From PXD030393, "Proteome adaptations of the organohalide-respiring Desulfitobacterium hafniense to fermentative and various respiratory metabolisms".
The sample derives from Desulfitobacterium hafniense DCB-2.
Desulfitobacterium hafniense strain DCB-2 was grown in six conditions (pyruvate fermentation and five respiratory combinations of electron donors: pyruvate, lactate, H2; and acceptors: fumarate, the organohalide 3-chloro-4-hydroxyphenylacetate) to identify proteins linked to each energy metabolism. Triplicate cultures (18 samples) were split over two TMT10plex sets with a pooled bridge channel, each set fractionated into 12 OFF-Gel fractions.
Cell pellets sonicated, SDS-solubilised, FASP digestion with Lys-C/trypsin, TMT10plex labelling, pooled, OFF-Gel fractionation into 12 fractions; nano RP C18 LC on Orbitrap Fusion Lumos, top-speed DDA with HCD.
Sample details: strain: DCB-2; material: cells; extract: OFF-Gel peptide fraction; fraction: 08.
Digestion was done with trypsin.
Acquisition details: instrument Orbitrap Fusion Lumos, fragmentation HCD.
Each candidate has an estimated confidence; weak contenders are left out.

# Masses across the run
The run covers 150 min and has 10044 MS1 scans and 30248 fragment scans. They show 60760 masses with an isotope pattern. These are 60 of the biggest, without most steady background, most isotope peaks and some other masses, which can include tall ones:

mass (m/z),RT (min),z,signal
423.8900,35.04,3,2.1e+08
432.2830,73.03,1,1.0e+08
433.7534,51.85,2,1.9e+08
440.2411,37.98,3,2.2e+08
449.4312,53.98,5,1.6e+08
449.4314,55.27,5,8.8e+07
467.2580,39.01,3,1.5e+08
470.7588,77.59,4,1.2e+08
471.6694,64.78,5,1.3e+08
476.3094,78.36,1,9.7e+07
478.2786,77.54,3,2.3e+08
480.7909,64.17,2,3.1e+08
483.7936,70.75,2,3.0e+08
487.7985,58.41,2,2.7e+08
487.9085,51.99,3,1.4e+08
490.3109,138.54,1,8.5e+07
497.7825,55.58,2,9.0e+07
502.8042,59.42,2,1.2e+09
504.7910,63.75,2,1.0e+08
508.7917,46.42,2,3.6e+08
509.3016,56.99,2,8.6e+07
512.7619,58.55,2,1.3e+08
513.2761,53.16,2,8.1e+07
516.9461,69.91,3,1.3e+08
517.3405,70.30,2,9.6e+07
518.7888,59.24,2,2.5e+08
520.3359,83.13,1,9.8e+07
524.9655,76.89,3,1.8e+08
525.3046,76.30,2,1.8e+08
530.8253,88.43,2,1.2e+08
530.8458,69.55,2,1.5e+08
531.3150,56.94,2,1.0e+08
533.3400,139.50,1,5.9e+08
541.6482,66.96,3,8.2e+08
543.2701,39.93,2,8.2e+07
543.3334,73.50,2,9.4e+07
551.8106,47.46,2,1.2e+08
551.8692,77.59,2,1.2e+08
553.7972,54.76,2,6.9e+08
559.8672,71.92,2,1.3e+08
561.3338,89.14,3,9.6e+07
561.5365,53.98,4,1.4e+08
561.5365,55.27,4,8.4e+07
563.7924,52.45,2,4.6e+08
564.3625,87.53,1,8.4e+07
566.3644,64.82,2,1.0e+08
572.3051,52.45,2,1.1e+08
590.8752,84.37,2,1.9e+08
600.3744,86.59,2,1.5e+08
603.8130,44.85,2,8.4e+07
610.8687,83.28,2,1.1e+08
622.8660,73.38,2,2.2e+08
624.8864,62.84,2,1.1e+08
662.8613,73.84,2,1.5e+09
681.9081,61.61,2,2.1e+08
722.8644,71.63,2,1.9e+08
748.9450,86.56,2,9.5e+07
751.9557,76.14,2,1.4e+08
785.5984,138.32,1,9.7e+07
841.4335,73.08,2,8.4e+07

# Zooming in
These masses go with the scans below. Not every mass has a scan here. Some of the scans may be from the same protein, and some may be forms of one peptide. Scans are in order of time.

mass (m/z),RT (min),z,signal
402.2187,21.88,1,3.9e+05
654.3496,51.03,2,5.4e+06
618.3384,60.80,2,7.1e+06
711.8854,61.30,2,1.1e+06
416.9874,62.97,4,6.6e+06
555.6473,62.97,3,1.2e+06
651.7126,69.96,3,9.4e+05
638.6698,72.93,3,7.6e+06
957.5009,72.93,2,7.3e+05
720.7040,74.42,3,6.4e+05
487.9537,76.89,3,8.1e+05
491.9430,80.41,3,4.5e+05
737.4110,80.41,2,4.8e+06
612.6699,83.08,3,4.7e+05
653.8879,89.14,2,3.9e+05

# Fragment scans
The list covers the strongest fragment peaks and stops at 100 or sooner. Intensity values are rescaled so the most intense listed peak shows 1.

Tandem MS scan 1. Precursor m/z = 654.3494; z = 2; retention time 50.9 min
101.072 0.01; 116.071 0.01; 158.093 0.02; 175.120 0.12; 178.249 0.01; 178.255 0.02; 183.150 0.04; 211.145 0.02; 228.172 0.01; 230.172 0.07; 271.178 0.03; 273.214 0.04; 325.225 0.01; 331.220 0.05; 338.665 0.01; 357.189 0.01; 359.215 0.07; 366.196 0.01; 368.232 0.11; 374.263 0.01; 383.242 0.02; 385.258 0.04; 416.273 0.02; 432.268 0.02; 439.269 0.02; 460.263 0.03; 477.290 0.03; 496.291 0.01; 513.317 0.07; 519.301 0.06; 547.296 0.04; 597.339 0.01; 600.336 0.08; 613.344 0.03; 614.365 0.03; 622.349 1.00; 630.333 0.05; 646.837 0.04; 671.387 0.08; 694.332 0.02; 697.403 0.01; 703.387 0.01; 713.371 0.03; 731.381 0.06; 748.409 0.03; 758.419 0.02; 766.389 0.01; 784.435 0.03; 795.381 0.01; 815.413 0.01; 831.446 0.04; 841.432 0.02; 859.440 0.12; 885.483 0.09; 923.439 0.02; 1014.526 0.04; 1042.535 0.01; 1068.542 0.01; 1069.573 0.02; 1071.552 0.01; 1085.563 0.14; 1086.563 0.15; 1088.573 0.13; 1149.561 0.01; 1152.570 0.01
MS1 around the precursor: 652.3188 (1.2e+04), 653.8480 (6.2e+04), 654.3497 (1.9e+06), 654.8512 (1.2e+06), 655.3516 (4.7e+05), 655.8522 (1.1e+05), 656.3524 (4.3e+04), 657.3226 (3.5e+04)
Peak identities: 175.120 = y1 +R, 385.258 = y3 +PL, 513.317 = y4 +Q, 614.365 = y5 +T, 359.215 = b1 +(+229.16)-E, 460.263 = b2 +T, 547.296 = b3 +S, 694.332 = b4 +M(+15.99), 795.381 = b5 +T, 923.439 = b6 +Q, 158.093 = y1-NH3, 271.178 = y2-NH3, 368.232 = y3-NH3, 496.291 = y4-NH3, 597.339 = y5-NH3, 697.403 = y6-CH4SO, 784.435 = y7-CH4SO, 885.483 = y8-CH4SO, 630.333 = b4-CH4SO, 731.381 = b5-CH4SO, 859.440 = b6-CH4SO, 1069.573 = b8-CH4SO, 331.220 = a1, 432.268 = a2, 519.301 = a3, 622.349 = parent-CH4SO++, 101.072 = imm(Q), 230.172 = tag ion
Peptide call: (+229.16)-ETSM(+15.99)TQPLR [confident]
From: Glycoside hydrolase family 18 (Dhaf_4489, B8FWJ2)

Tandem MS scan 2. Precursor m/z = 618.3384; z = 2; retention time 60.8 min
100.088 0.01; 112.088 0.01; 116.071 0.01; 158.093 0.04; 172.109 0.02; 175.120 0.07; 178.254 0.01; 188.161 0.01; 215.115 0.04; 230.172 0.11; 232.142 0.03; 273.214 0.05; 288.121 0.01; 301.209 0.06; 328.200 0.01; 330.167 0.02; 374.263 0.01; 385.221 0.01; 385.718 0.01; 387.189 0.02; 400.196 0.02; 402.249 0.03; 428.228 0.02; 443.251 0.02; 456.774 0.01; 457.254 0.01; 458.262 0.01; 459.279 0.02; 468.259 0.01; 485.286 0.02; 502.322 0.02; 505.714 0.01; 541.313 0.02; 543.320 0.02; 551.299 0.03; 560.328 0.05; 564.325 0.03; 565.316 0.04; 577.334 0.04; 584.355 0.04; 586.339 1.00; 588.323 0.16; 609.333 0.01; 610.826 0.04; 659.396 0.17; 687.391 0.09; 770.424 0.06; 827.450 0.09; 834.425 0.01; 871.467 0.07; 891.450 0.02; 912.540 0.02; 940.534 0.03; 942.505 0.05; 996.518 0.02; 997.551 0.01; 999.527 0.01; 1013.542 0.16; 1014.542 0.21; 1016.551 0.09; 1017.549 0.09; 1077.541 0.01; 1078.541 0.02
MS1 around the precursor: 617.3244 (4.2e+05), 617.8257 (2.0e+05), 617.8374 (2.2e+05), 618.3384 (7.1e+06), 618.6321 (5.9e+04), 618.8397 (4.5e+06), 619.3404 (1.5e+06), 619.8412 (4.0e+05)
Peak identities: 175.120 = y1 +R, 232.142 = y2 +G, 301.209 = b1 +(+229.16)-A, 459.279 = b3 +TG, 588.323 = b4 +E, 687.391 = b5 +V, 834.425 = b6 +M(+15.99), 891.450 = b7 +G, 158.093 = y1-NH3, 215.115 = y2-NH3, 328.200 = y3-NH3, 385.221 = y4-NH3, 485.286 = y5-CH4SO, 584.355 = y6-CH4SO, 770.424 = y8-CH4SO, 871.467 = y9-CH4SO, 827.450 = b7-CH4SO, 940.534 = b8-CH4SO, 997.551 = b9-CH4SO, 273.214 = a1, 374.263 = a2, 560.328 = a4, 659.396 = a5, 586.339 = parent-CH4SO++, 609.333 = parent-H2O++, 112.088 = imm(R-NH3), 230.172 = tag ion
Peptide call: (+229.16)-ATGEVM(+15.99)GLGR [confident]
From: Carbamoyl phosphate synthase large chain (carB, B8FT10)

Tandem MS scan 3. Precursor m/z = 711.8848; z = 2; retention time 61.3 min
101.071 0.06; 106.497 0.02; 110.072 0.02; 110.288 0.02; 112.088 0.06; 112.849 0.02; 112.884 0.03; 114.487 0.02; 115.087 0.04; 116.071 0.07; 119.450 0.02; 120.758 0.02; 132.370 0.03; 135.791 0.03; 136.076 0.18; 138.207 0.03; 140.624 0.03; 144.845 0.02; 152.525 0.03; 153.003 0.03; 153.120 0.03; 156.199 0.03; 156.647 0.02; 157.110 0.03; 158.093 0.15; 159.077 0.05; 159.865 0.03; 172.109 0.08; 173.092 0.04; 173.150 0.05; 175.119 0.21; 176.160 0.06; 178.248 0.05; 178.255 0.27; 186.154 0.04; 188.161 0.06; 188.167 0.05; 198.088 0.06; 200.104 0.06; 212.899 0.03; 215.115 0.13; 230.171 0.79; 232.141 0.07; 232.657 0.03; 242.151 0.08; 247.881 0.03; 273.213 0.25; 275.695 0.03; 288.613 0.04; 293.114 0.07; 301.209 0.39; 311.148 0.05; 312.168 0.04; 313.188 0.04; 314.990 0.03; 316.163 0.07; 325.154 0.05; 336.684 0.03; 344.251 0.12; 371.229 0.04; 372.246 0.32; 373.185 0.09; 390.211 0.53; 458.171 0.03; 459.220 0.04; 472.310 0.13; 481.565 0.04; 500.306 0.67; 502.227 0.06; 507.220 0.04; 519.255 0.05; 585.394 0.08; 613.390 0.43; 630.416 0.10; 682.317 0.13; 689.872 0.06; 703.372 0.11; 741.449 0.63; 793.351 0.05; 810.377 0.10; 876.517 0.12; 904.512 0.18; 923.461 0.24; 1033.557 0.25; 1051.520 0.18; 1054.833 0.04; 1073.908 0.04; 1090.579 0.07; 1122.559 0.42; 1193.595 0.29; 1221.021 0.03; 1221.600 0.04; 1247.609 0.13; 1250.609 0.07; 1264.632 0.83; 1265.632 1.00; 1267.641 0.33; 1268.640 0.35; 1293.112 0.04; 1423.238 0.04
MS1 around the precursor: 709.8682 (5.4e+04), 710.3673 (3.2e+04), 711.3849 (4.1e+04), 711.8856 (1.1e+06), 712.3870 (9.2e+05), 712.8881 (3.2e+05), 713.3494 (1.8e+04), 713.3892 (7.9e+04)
Peak identities: 175.119 = y1 +R, 232.141 = y2 +G, 390.211 = y4 +GT, 519.255 = y5 +Q(+0.98), 682.317 = y6 +Y, 810.377 = y7 +Q, 923.461 = y8 +L, 1051.520 = y9 +Q, 1122.559 = y10 +A, 301.209 = b1 +(+229.16)-A, 372.246 = b2 +A, 500.306 = b3 +Q, 613.390 = b4 +L, 741.449 = b5 +Q, 904.512 = b6 +Y, 1033.557 = b7 +Q(+0.98), 1090.579 = b8 +G, 157.110 = y1-H2O, 158.093 = y1-NH3, 215.115 = y2-NH3, 316.163 = y3-NH3, 373.185 = y4-NH3, 502.227 = y5-NH3, 793.351 = y7-NH3, 273.213 = a1, 344.251 = a2, 472.310 = a3, 585.394 = a4, 876.517 = a6, 703.372 = parent-NH3++, 159.077 = internal GT, 172.109 = internal AQ-CO, 200.104 = internal AQ, 242.151 = internal QL, 293.114 = internal YQ(+0.98), 313.188 = internal AQL, 101.071 = imm(Q), 112.088 = imm(R-NH3), 136.076 = imm(Y), 230.171 = tag ion
Peptide call: (+229.16)-AAQLQYQ(+0.98)GTGR [confident]
From: Small ribosomal subunit protein uS9 (rpsI, B8FW05)

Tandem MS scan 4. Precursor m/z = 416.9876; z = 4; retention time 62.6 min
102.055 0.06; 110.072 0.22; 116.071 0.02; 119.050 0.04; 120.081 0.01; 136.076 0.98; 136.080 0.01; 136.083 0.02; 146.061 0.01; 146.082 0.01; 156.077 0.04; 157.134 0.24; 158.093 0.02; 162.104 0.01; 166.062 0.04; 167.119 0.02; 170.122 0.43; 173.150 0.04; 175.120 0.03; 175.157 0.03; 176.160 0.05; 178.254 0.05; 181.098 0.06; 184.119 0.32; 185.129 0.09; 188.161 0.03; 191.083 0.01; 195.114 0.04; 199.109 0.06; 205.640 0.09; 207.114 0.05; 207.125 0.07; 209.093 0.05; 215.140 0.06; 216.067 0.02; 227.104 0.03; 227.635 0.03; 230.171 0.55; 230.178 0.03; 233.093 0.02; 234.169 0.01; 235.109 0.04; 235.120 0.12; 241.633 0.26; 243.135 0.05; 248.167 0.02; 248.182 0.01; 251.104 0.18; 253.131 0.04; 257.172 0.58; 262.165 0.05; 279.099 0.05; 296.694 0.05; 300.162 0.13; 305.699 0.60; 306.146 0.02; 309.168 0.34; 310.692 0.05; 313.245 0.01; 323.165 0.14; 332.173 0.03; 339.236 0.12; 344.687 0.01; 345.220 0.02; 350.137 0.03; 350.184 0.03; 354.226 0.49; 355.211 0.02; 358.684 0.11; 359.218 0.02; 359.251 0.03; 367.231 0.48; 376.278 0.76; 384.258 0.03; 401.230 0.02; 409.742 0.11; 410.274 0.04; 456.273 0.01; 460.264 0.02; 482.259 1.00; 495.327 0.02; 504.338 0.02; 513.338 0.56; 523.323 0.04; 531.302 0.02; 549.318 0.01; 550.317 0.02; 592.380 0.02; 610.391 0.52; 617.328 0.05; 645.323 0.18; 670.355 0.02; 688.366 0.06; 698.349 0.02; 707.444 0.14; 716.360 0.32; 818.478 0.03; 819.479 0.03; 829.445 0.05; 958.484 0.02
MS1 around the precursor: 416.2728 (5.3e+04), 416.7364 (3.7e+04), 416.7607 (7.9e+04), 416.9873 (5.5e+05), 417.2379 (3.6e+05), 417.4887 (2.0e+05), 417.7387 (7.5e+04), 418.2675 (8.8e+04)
Peak identities: 376.278 = y1 +K(+229.16), 513.338 = y2 +H, 257.172 = y2++, 610.391 = y3 +P, 305.699 = y3++, 707.444 = y4 +P, 354.226 = y4++, 367.231 = b1 +(+229.16)-H, 184.119 = b1++, 482.259 = b2 +D, 241.633 = b2++, 645.323 = b3 +Y, 323.165 = b3++, 716.360 = b4 +A, 358.684 = b4++, 829.445 = b5 +I, 958.484 = b6 +E, 359.251 = y1-NH3, 495.327 = y2-H2O, 592.380 = y3-H2O, 818.478 = y5-H2O, 409.742 = y5-H2O++, 698.349 = b4-H2O, 339.236 = a1, 617.328 = a3, 688.366 = a4, 157.134 = internal AI-CO, 167.119 = internal PP-CO, 185.129 = internal AI, 195.114 = internal PP, 199.109 = internal EP-CO, 207.114 = internal YA-CO, 207.125 = internal PH-CO, 209.093 = internal EP-H2O, 215.140 = internal IE-CO, 227.104 = internal EP, 235.109 = internal YA, 235.120 = internal PH, 243.135 = internal IE, 251.104 = internal DY-CO, 279.099 = internal DY, 332.173 = internal PPH, 350.137 = internal DYA, 102.055 = imm(E), 110.072 = imm(H), 136.076 = imm(Y), 230.171 = tag ion
Peptide call: (+229.16)-HDYAIEPPHK(+229.16) [confident]
From: Phosphopentomutase (deoB, B8FPN5)

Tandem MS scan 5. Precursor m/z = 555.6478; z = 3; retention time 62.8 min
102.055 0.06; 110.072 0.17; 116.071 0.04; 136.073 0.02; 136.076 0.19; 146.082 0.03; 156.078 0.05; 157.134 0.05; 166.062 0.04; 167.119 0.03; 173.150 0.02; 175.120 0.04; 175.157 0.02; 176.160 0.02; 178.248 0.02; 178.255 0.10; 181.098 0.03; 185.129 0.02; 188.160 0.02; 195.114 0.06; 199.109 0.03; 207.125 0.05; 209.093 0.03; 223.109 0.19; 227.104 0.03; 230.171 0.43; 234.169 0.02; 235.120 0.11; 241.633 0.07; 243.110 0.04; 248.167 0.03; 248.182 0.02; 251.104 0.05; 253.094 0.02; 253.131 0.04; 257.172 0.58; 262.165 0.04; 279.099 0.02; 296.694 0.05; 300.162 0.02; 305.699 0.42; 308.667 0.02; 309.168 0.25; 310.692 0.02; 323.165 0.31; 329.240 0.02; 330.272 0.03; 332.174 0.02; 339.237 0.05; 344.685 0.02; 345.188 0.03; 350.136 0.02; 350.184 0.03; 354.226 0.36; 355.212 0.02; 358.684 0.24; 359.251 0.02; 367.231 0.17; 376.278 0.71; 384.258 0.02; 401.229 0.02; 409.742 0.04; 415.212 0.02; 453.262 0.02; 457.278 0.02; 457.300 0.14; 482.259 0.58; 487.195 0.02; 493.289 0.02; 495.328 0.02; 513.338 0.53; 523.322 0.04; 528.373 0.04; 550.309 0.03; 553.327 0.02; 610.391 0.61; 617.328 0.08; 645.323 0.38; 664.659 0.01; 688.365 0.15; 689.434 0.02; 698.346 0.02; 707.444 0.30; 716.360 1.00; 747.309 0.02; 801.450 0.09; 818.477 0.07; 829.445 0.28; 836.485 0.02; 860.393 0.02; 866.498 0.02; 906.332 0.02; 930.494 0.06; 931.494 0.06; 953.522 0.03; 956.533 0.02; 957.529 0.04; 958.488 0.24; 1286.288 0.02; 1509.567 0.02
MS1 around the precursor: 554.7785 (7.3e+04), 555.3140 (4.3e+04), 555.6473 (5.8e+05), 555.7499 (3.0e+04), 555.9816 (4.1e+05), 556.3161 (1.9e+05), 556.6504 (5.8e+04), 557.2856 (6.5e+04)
Same neutral mass as scan 4, in a different charge state and at about the same time. The peaks in common include that scan's b6, y1, y2, y2++, y3, y3++, y4 and y4++.
Peak identities: 376.278 = y1 +K(+229.16), 513.338 = y2 +H, 257.172 = y2++, 610.391 = y3 +P, 305.699 = y3++, 707.444 = y4 +P, 354.226 = y4++, 836.485 = y5 +E, 367.231 = b1 +(+229.16)-H, 482.259 = b2 +D, 241.633 = b2++, 645.323 = b3 +Y, 323.165 = b3++, 716.360 = b4 +A, 358.684 = b4++, 829.445 = b5 +I, 958.488 = b6 +E, 359.251 = y1-NH3, 495.328 = y2-H2O, 689.434 = y4-H2O, 818.477 = y5-H2O, 409.742 = y5-H2O++, 698.346 = b4-H2O, 339.237 = a1, 617.328 = a3, 688.365 = a4, 801.450 = a5, 930.494 = a6, 157.134 = internal AI-CO, 167.119 = internal PP-CO, 185.129 = internal AI, 195.114 = internal PP, 199.109 = internal EP-CO, 207.125 = internal PH-CO, 209.093 = internal EP-H2O, 227.104 = internal EP, 235.120 = internal PH, 251.104 = internal DY-CO, 279.099 = internal DY, 332.174 = internal PPH, 350.136 = internal DYA, 102.055 = imm(E), 110.072 = imm(H), 136.076 = imm(Y), 230.171 = tag ion, 931.494 = a6 isotope
Peptide call: (+229.16)-HDYAIEPPHK(+229.16) [confident]
From: Phosphopentomutase (deoB, B8FPN5)

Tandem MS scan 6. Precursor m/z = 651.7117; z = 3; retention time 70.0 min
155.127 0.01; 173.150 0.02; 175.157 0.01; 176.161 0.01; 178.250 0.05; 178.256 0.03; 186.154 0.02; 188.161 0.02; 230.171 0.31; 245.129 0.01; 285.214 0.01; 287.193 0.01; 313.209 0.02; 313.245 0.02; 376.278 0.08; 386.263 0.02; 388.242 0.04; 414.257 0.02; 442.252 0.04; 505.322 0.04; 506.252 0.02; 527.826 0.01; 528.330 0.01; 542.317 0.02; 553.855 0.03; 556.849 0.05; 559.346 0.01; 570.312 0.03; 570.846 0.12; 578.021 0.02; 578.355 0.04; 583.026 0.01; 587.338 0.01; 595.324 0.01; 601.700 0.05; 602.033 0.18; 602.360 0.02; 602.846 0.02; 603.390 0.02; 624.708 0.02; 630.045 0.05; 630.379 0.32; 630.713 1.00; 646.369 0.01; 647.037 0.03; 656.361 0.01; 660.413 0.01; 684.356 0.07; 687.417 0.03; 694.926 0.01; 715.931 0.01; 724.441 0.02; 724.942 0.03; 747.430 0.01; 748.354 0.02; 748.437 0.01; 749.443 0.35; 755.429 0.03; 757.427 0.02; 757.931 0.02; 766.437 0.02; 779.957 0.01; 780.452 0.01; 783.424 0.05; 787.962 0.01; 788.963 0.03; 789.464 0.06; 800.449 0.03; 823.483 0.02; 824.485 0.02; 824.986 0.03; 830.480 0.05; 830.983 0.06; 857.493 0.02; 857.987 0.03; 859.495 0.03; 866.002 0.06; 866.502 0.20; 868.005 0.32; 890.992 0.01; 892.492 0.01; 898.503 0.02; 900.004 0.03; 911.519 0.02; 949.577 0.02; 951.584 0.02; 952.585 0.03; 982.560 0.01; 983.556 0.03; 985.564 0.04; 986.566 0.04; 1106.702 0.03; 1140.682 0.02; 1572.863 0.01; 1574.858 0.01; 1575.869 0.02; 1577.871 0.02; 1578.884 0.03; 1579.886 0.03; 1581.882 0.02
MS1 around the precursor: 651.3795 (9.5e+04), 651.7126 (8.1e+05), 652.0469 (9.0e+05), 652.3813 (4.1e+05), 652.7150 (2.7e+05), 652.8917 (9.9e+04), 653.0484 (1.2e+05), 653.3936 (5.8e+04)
Peak identities: 376.278 = y1 +K(+229.16), 505.322 = y2 +E, 749.443 = y4 +PF, 1106.702 = y5 +K(+229.16), 553.855 = y5++, 603.390 = y6++ +V, 660.413 = y7++ +N, 724.441 = y8++ +Q, 788.963 = y9++ +E, 506.252 = b2 +(+229.16)-M(+15.99)E, 748.354 = b4 +QN, 602.846 = b6++ +VK(+229.16), 715.931 = y8-NH3++, 779.957 = y9-H2O++, 780.452 = y9-NH3++, 442.252 = b2-CH4SO, 570.312 = b3-CH4SO, 684.356 = b4-CH4SO, 783.424 = b5-CH4SO, 1140.682 = b6-CH4SO, 630.379 = parent-CH4SO+++, 230.171 = tag ion, 724.942 = y8++ isotope
Peptide call: (+229.16)-M(+15.99)EQNVK(+229.16)PFEK(+229.16) [fairly confident]
From: Uncharacterized protein (Dhaf_0837, B8FX14)

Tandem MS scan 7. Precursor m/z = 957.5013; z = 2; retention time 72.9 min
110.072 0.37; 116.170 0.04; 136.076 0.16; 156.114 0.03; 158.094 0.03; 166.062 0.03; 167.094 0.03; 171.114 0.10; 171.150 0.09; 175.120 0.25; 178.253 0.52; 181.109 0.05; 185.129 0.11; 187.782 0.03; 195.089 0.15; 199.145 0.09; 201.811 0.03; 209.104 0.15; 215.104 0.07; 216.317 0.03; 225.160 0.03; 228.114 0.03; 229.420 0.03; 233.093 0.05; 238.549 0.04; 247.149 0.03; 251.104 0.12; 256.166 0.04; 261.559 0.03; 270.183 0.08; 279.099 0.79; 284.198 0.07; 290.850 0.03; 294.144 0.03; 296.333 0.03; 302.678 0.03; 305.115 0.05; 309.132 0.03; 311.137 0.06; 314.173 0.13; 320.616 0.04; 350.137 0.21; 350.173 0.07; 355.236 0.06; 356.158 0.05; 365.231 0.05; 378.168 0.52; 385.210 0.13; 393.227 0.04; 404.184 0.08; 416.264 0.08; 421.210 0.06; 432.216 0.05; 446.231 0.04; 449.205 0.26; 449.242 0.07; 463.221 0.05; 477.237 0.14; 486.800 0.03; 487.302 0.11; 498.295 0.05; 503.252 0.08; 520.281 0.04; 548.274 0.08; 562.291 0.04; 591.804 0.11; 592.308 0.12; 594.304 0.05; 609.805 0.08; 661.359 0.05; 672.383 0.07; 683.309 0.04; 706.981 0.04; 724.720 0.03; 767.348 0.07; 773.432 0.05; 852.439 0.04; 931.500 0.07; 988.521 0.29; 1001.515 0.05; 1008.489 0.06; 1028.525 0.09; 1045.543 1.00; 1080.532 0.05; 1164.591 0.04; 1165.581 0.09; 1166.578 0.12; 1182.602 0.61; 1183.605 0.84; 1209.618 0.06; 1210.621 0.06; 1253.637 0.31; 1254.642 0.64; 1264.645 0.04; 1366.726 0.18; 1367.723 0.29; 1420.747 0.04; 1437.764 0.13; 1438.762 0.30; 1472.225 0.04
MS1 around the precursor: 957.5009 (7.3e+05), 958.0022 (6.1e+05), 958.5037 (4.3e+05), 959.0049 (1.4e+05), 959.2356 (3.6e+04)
Peak identities: 175.120 = y1 +R, 416.264 = y4 +GAL, 487.302 = y5 +A, 672.383 = y7 +GQ, 773.432 = y8 +T, 931.500 = y10 +GT, 988.521 = y11 +G, 1045.543 = y12 +G, 1182.602 = y13 +H, 591.804 = y13++, 1253.637 = y14 +A, 1366.726 = y15 +L, 1437.764 = y16 +A, 279.099 = b2 +YD, 378.168 = b3 +V, 477.237 = b4 +V, 548.274 = b5 +A, 661.359 = b6 +L, 158.094 = y1-NH3, 1028.525 = y12-NH3, 1164.591 = y13-H2O, 1165.581 = y13-NH3, 1420.747 = y16-NH3, 251.104 = a2, 350.173 = a3, 449.242 = a4, 520.281 = a5, 167.094 = internal HG-CO, 171.114 = internal VA, 171.150 = internal VV-CO, 181.109 = internal AH-CO, 185.129 = internal AL, 195.089 = internal HG, 199.145 = internal VV, 209.104 = internal AH, 215.104 = internal DV, 256.166 = internal ALA, 270.183 = internal VVA, 284.198 = internal VAL, 309.132 = internal HGGG, 314.173 = internal DVV, 355.236 = internal VALA, 385.210 = internal DVVA, 393.227 = internal ALAH, 110.072 = imm(H), 136.076 = imm(Y), 592.308 = y13++ isotope, 1166.578 = y13-NH3 isotope, 1183.605 = y13 isotope, 1367.723 = y15 isotope
Peptide call: YDVVALAHGGGTTGQAGALR [confident]
From: Small ribosomal subunit protein uS9 (rpsI, B8FW05)

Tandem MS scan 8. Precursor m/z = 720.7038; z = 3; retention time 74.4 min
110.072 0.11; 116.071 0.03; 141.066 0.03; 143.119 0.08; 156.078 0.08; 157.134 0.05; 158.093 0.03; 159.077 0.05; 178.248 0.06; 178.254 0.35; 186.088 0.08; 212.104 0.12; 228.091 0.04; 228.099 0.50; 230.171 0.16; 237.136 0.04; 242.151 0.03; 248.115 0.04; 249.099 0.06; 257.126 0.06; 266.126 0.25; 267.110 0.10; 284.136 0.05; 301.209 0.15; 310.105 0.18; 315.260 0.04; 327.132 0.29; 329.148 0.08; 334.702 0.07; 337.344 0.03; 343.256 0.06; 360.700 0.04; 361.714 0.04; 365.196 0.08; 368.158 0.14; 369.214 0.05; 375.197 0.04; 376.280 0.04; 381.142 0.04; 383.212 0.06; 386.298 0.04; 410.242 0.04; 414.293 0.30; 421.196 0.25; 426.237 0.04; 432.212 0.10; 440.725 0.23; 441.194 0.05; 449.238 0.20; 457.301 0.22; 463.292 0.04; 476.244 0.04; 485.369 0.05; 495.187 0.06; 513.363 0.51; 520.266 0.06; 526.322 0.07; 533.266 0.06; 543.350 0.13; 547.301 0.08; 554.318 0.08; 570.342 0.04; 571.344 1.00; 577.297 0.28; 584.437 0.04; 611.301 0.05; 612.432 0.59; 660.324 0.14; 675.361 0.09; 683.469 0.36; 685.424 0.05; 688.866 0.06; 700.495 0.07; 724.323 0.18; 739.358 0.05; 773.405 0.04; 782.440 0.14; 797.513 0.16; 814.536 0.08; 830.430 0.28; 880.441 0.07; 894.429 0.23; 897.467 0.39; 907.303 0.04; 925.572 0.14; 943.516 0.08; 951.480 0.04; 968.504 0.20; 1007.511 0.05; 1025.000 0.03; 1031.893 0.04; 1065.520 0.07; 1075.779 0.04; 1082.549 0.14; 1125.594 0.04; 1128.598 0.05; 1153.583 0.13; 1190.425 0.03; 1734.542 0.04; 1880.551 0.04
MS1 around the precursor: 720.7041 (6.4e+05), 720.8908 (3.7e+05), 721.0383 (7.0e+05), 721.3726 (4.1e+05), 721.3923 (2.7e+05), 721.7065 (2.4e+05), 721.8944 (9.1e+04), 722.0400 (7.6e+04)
Peak identities: 156.078 = y1 +H, 284.136 = y2 +Q, 421.196 = y3 +H, 520.266 = y4 +V, 724.323 = y6 +GM(+15.99), 894.429 = y8 +GI, 1007.511 = y9 +L, 343.256 = b1 +(+229.16)-I, 457.301 = b2 +N, 571.344 = b3 +N, 782.440 = b5 +PN, 897.467 = b6 +D, 968.504 = b7 +A, 1082.549 = b8 +N, 1153.583 = b9 +A, 266.126 = y2-H2O, 267.110 = y2-NH3, 660.324 = y6-CH4SO, 773.405 = y7-CH4SO, 830.430 = y8-CH4SO, 943.516 = y9-CH4SO, 1128.598 = y11-CH4SO, 554.318 = b3-NH3, 880.441 = b6-NH3, 951.480 = b7-NH3, 1065.520 = b8-NH3, 315.260 = a1, 543.350 = a3, 1125.594 = a9, 242.151 = internal ALG, 257.126 = internal ANA, 327.132 = internal PND, 365.196 = internal VHQ, 441.194 = internal GM(+15.99)VH, 110.072 = imm(H), 230.171 = tag ion
Peptide call: (+229.16)-INNPNDANALGIGM(+15.99)VHQH [confident]
From: ABC transporter related (Dhaf_2258, B8FSS8)

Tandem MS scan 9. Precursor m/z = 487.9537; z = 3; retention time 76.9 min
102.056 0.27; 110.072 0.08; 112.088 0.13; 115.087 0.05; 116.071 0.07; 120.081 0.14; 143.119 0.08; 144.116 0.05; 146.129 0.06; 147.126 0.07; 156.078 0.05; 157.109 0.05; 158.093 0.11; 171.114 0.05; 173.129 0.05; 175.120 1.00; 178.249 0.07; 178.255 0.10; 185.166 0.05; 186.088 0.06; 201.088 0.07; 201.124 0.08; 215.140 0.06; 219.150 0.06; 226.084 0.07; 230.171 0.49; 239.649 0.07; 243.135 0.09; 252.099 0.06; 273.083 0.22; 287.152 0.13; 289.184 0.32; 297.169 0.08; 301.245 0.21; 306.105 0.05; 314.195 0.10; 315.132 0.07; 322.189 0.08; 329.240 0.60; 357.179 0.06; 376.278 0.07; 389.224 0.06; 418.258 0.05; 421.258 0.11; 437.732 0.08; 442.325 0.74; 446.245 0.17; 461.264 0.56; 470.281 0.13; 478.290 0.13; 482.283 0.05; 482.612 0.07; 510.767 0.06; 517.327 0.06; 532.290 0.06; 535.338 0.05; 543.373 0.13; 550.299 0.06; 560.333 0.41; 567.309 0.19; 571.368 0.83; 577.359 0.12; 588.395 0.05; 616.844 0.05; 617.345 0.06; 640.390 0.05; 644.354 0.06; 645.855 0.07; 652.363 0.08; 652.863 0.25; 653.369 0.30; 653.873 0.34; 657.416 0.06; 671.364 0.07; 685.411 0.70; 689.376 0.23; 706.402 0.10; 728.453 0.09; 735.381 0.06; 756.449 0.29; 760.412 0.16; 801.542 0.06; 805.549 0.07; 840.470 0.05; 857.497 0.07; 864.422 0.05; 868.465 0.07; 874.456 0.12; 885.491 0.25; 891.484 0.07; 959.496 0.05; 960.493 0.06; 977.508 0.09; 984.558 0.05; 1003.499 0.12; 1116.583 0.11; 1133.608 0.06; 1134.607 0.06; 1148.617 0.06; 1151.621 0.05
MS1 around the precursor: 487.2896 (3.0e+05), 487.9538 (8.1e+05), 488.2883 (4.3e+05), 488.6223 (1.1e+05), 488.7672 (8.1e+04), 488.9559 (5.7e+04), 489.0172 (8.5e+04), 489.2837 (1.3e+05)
Peak identities: 175.120 = y1 +R, 478.290 = y3 +FR, 239.649 = y3++, 577.359 = y4 +V, 289.184 = y4++, 706.402 = y5 +E, 389.224 = y6++ +A, 891.484 = y7 +N, 446.245 = y7++, 510.767 = y8++ +E, 1133.608 = y9 +L, 567.309 = y9++, 329.240 = b1 +(+229.16)-V, 442.325 = b2 +L, 571.368 = b3 +E, 685.411 = b4 +N, 756.449 = b5 +A, 885.491 = b6 +E, 984.558 = b7 +V, 157.109 = y1-H2O, 158.093 = y1-NH3, 314.195 = y2-NH3, 461.264 = y3-NH3, 560.333 = y4-NH3, 689.376 = y5-NH3, 760.412 = y6-NH3, 874.456 = y7-NH3, 437.732 = y7-NH3++, 1003.499 = y8-NH3, 1116.583 = y9-NH3, 868.465 = b6-NH3, 301.245 = a1, 543.373 = a3, 657.416 = a4, 728.453 = a5, 857.497 = a6, 186.088 = internal NA, 201.088 = internal AE, 215.140 = internal LE-CO, 243.135 = internal LE, 315.132 = internal ENA, 357.179 = internal LEN, 532.290 = internal EVFR, 102.056 = imm(E), 112.088 = imm(R-NH3), 120.081 = imm(F), 230.171 = tag ion, 1134.607 = y9 isotope
Peptide call: (+229.16)-VLENAEVFRR [confident]
From: Cell shape-determining protein MreB (mreB, B8FVF4)

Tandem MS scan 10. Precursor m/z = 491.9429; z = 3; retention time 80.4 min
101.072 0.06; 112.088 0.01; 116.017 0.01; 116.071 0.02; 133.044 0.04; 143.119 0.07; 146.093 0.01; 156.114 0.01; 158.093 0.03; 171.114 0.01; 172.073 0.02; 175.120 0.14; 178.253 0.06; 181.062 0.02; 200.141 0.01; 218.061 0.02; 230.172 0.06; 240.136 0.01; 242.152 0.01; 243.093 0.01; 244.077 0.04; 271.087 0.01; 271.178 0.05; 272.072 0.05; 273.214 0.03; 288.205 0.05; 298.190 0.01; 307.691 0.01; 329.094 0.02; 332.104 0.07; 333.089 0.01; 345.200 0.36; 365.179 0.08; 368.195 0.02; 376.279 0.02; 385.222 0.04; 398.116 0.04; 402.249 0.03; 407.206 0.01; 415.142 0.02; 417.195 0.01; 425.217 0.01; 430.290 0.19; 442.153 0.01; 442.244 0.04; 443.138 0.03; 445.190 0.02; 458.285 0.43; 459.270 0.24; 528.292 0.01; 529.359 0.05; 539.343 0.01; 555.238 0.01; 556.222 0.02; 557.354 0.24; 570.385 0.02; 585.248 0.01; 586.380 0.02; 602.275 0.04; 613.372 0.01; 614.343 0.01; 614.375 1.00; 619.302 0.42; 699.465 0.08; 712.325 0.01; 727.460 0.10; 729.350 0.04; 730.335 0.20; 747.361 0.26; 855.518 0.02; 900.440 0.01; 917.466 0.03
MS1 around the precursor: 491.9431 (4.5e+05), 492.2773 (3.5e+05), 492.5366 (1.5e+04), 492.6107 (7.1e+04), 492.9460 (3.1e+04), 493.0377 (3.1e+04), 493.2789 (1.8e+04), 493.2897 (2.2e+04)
Peak identities: 175.120 = y1 +R, 288.205 = y2 +L, 402.249 = y3 +N, 459.270 = y4 +G, 619.302 = y5 +C(+57.02), 747.361 = y6 +Q, 917.466 = y8 +GI, 345.200 = b1 +(+229.16)-D, 458.285 = b2 +I, 557.354 = b3 +V, 614.375 = b4 +G, 727.460 = b5 +I, 855.518 = b6 +Q, 158.093 = y1-NH3, 271.178 = y2-NH3, 385.222 = y3-NH3, 442.244 = y4-NH3, 602.275 = y5-NH3, 730.335 = y6-NH3, 900.440 = y8-NH3, 539.343 = b3-H2O, 430.290 = a2, 529.359 = a3, 586.380 = a4, 699.465 = a5, 143.119 = internal GI-CO, 171.114 = internal GI, 172.073 = internal GN, 218.061 = internal C(+57.02)G, 242.152 = internal IQ, 332.104 = internal C(+57.02)GN, 445.190 = internal C(+57.02)GNL, 101.072 = imm(Q), 112.088 = imm(R-NH3), 133.044 = imm(C(cam)), 230.172 = tag ion
Peptide call: (+229.16)-DIVGIQC(+57.02)GNLR [confident]
From: Uncharacterized protein (Dhaf_0837, B8FX14)

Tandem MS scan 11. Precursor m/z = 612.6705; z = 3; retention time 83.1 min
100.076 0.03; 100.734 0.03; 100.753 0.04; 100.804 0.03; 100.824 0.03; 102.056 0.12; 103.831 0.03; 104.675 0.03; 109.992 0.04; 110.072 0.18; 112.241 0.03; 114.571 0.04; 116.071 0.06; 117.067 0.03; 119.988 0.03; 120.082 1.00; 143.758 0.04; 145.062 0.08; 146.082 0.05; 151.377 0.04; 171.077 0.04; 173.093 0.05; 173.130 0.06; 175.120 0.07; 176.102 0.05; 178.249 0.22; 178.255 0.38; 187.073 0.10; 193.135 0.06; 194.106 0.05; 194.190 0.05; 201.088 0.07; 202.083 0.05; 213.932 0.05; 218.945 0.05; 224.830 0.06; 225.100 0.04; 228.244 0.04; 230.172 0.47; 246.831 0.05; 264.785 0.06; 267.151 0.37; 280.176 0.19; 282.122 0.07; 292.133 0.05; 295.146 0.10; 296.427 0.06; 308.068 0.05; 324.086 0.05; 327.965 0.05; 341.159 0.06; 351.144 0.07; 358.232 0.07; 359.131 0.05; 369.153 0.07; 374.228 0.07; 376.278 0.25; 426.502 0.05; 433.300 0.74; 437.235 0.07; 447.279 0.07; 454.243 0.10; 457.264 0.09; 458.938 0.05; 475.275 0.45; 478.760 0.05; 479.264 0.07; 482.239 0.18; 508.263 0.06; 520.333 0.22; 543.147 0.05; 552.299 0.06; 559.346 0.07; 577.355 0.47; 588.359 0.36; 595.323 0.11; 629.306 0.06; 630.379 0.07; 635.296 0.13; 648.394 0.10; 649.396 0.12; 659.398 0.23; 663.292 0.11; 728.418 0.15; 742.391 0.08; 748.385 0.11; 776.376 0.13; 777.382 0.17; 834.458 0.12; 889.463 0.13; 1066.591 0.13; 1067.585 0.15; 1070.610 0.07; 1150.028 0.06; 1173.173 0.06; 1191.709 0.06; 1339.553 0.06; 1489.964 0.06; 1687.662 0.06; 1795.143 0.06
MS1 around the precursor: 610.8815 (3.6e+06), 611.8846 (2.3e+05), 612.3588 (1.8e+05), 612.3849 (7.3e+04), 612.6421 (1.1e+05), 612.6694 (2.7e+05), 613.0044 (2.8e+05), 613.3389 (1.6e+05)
Peak identities: 376.278 = y1 +K(+229.16), 433.300 = y2 +G, 520.333 = y3 +S, 577.355 = y4 +G, 648.394 = y5 +A, 834.458 = y7 +GE, 295.146 = b2 +FF, 663.292 = b6, 776.376 = b7 +L, 889.463 = b8 +I, 559.346 = y4-H2O, 280.176 = y4-H2O++, 630.379 = y5-H2O, 267.151 = a2, 635.296 = a6, 748.385 = a7, 202.083 = internal GSG, 282.122 = internal GSH, 292.133 = internal FSG, 369.153 = internal SGSH, 102.056 = imm(E), 110.072 = imm(H), 120.082 = imm(F), 230.172 = tag ion
Peptide call: FFSGSHLILGEAGSGK(+229.16) [confident]
From: Uncharacterized protein (Dhaf_0837, B8FX14)

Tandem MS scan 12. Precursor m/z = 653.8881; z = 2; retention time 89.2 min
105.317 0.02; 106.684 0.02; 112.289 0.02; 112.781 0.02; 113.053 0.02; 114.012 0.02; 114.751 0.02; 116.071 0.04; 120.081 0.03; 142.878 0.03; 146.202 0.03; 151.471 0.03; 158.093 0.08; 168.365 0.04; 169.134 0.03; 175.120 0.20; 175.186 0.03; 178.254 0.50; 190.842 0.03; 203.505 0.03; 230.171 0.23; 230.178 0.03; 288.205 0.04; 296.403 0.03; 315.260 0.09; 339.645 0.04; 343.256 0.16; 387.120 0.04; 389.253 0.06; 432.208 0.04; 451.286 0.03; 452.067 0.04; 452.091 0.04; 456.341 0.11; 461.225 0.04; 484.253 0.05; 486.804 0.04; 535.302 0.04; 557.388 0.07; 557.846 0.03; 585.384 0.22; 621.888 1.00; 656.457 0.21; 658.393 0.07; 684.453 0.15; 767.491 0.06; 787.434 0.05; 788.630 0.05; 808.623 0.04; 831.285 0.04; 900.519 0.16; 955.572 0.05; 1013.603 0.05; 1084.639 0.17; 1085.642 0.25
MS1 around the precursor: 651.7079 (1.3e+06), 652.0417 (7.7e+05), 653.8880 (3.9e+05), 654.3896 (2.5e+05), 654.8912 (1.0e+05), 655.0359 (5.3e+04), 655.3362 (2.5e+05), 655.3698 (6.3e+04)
Peak identities: 175.120 = y1 +R, 288.205 = y2 +L, 389.253 = y3 +T, 343.256 = b1 +(+229.16)-L, 456.341 = b2 +L, 585.384 = b3 +E, 684.453 = b4 +V, 158.093 = y1-NH3, 658.393 = y6-CH4SO, 787.434 = y7-CH4SO, 767.491 = b5-CH4SO, 900.519 = b6-H2O, 955.572 = b7-CH4SO, 315.260 = a1, 557.388 = a3, 656.457 = a4, 621.888 = parent-CH4SO++, 230.171 = tag ion
Peptide call: (+229.16)-LLEVM(+15.99)STLR [confident]
From: MazG family protein (Dhaf_0134, B8FZC0)

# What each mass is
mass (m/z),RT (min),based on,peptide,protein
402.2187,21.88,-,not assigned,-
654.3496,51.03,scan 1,(+229.16)-ETSM(+15.99)TQPLR,Glycoside hydrolase family 18 (B8FWJ2)
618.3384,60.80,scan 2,(+229.16)-ATGEVM(+15.99)GLGR,carB
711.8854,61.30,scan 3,(+229.16)-AAQLQYQ(+0.98)GTGR,rpsI
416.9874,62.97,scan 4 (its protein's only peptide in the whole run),(+229.16)-HDYAIEPPHK(+229.16),deoB (rests on one peptide)
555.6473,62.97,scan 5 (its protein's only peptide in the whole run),(+229.16)-HDYAIEPPHK(+229.16),deoB (rests on one peptide)
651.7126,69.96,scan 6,(+229.16)-M(+15.99)EQNVK(+229.16)PFEK(+229.16),Uncharacterized protein (B8FX14)
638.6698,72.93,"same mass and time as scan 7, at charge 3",YDVVALAHGGGTTGQAGALR,rpsI
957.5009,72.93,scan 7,YDVVALAHGGGTTGQAGALR,rpsI
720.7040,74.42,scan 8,(+229.16)-INNPNDANALGIGM(+15.99)VHQH,ABC transporter related (B8FSS8)
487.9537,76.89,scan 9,(+229.16)-VLENAEVFRR,mreB
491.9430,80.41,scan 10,(+229.16)-DIVGIQC(+57.02)GNLR,Uncharacterized protein (B8FX14)
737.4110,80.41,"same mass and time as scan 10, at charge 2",(+229.16)-DIVGIQC(+57.02)GNLR,Uncharacterized protein (B8FX14)
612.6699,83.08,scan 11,FFSGSHLILGEAGSGK(+229.16),Uncharacterized protein (B8FX14)
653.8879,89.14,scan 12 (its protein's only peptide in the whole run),(+229.16)-LLEVM(+15.99)STLR,MazG family protein (B8FZC0) (rests on one peptide)

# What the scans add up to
- Scans 3 and 7: 2 peptides of Small ribosomal subunit protein uS9 (rpsI, B8FW05). These scans cover residues 2-12 and 62-81 of its 131 residues.
- Scans 6, 10 and 11: 3 peptides of Uncharacterized protein (Dhaf_0837, B8FX14). These scans cover residues 1-26 and 195-205 of its 234 residues.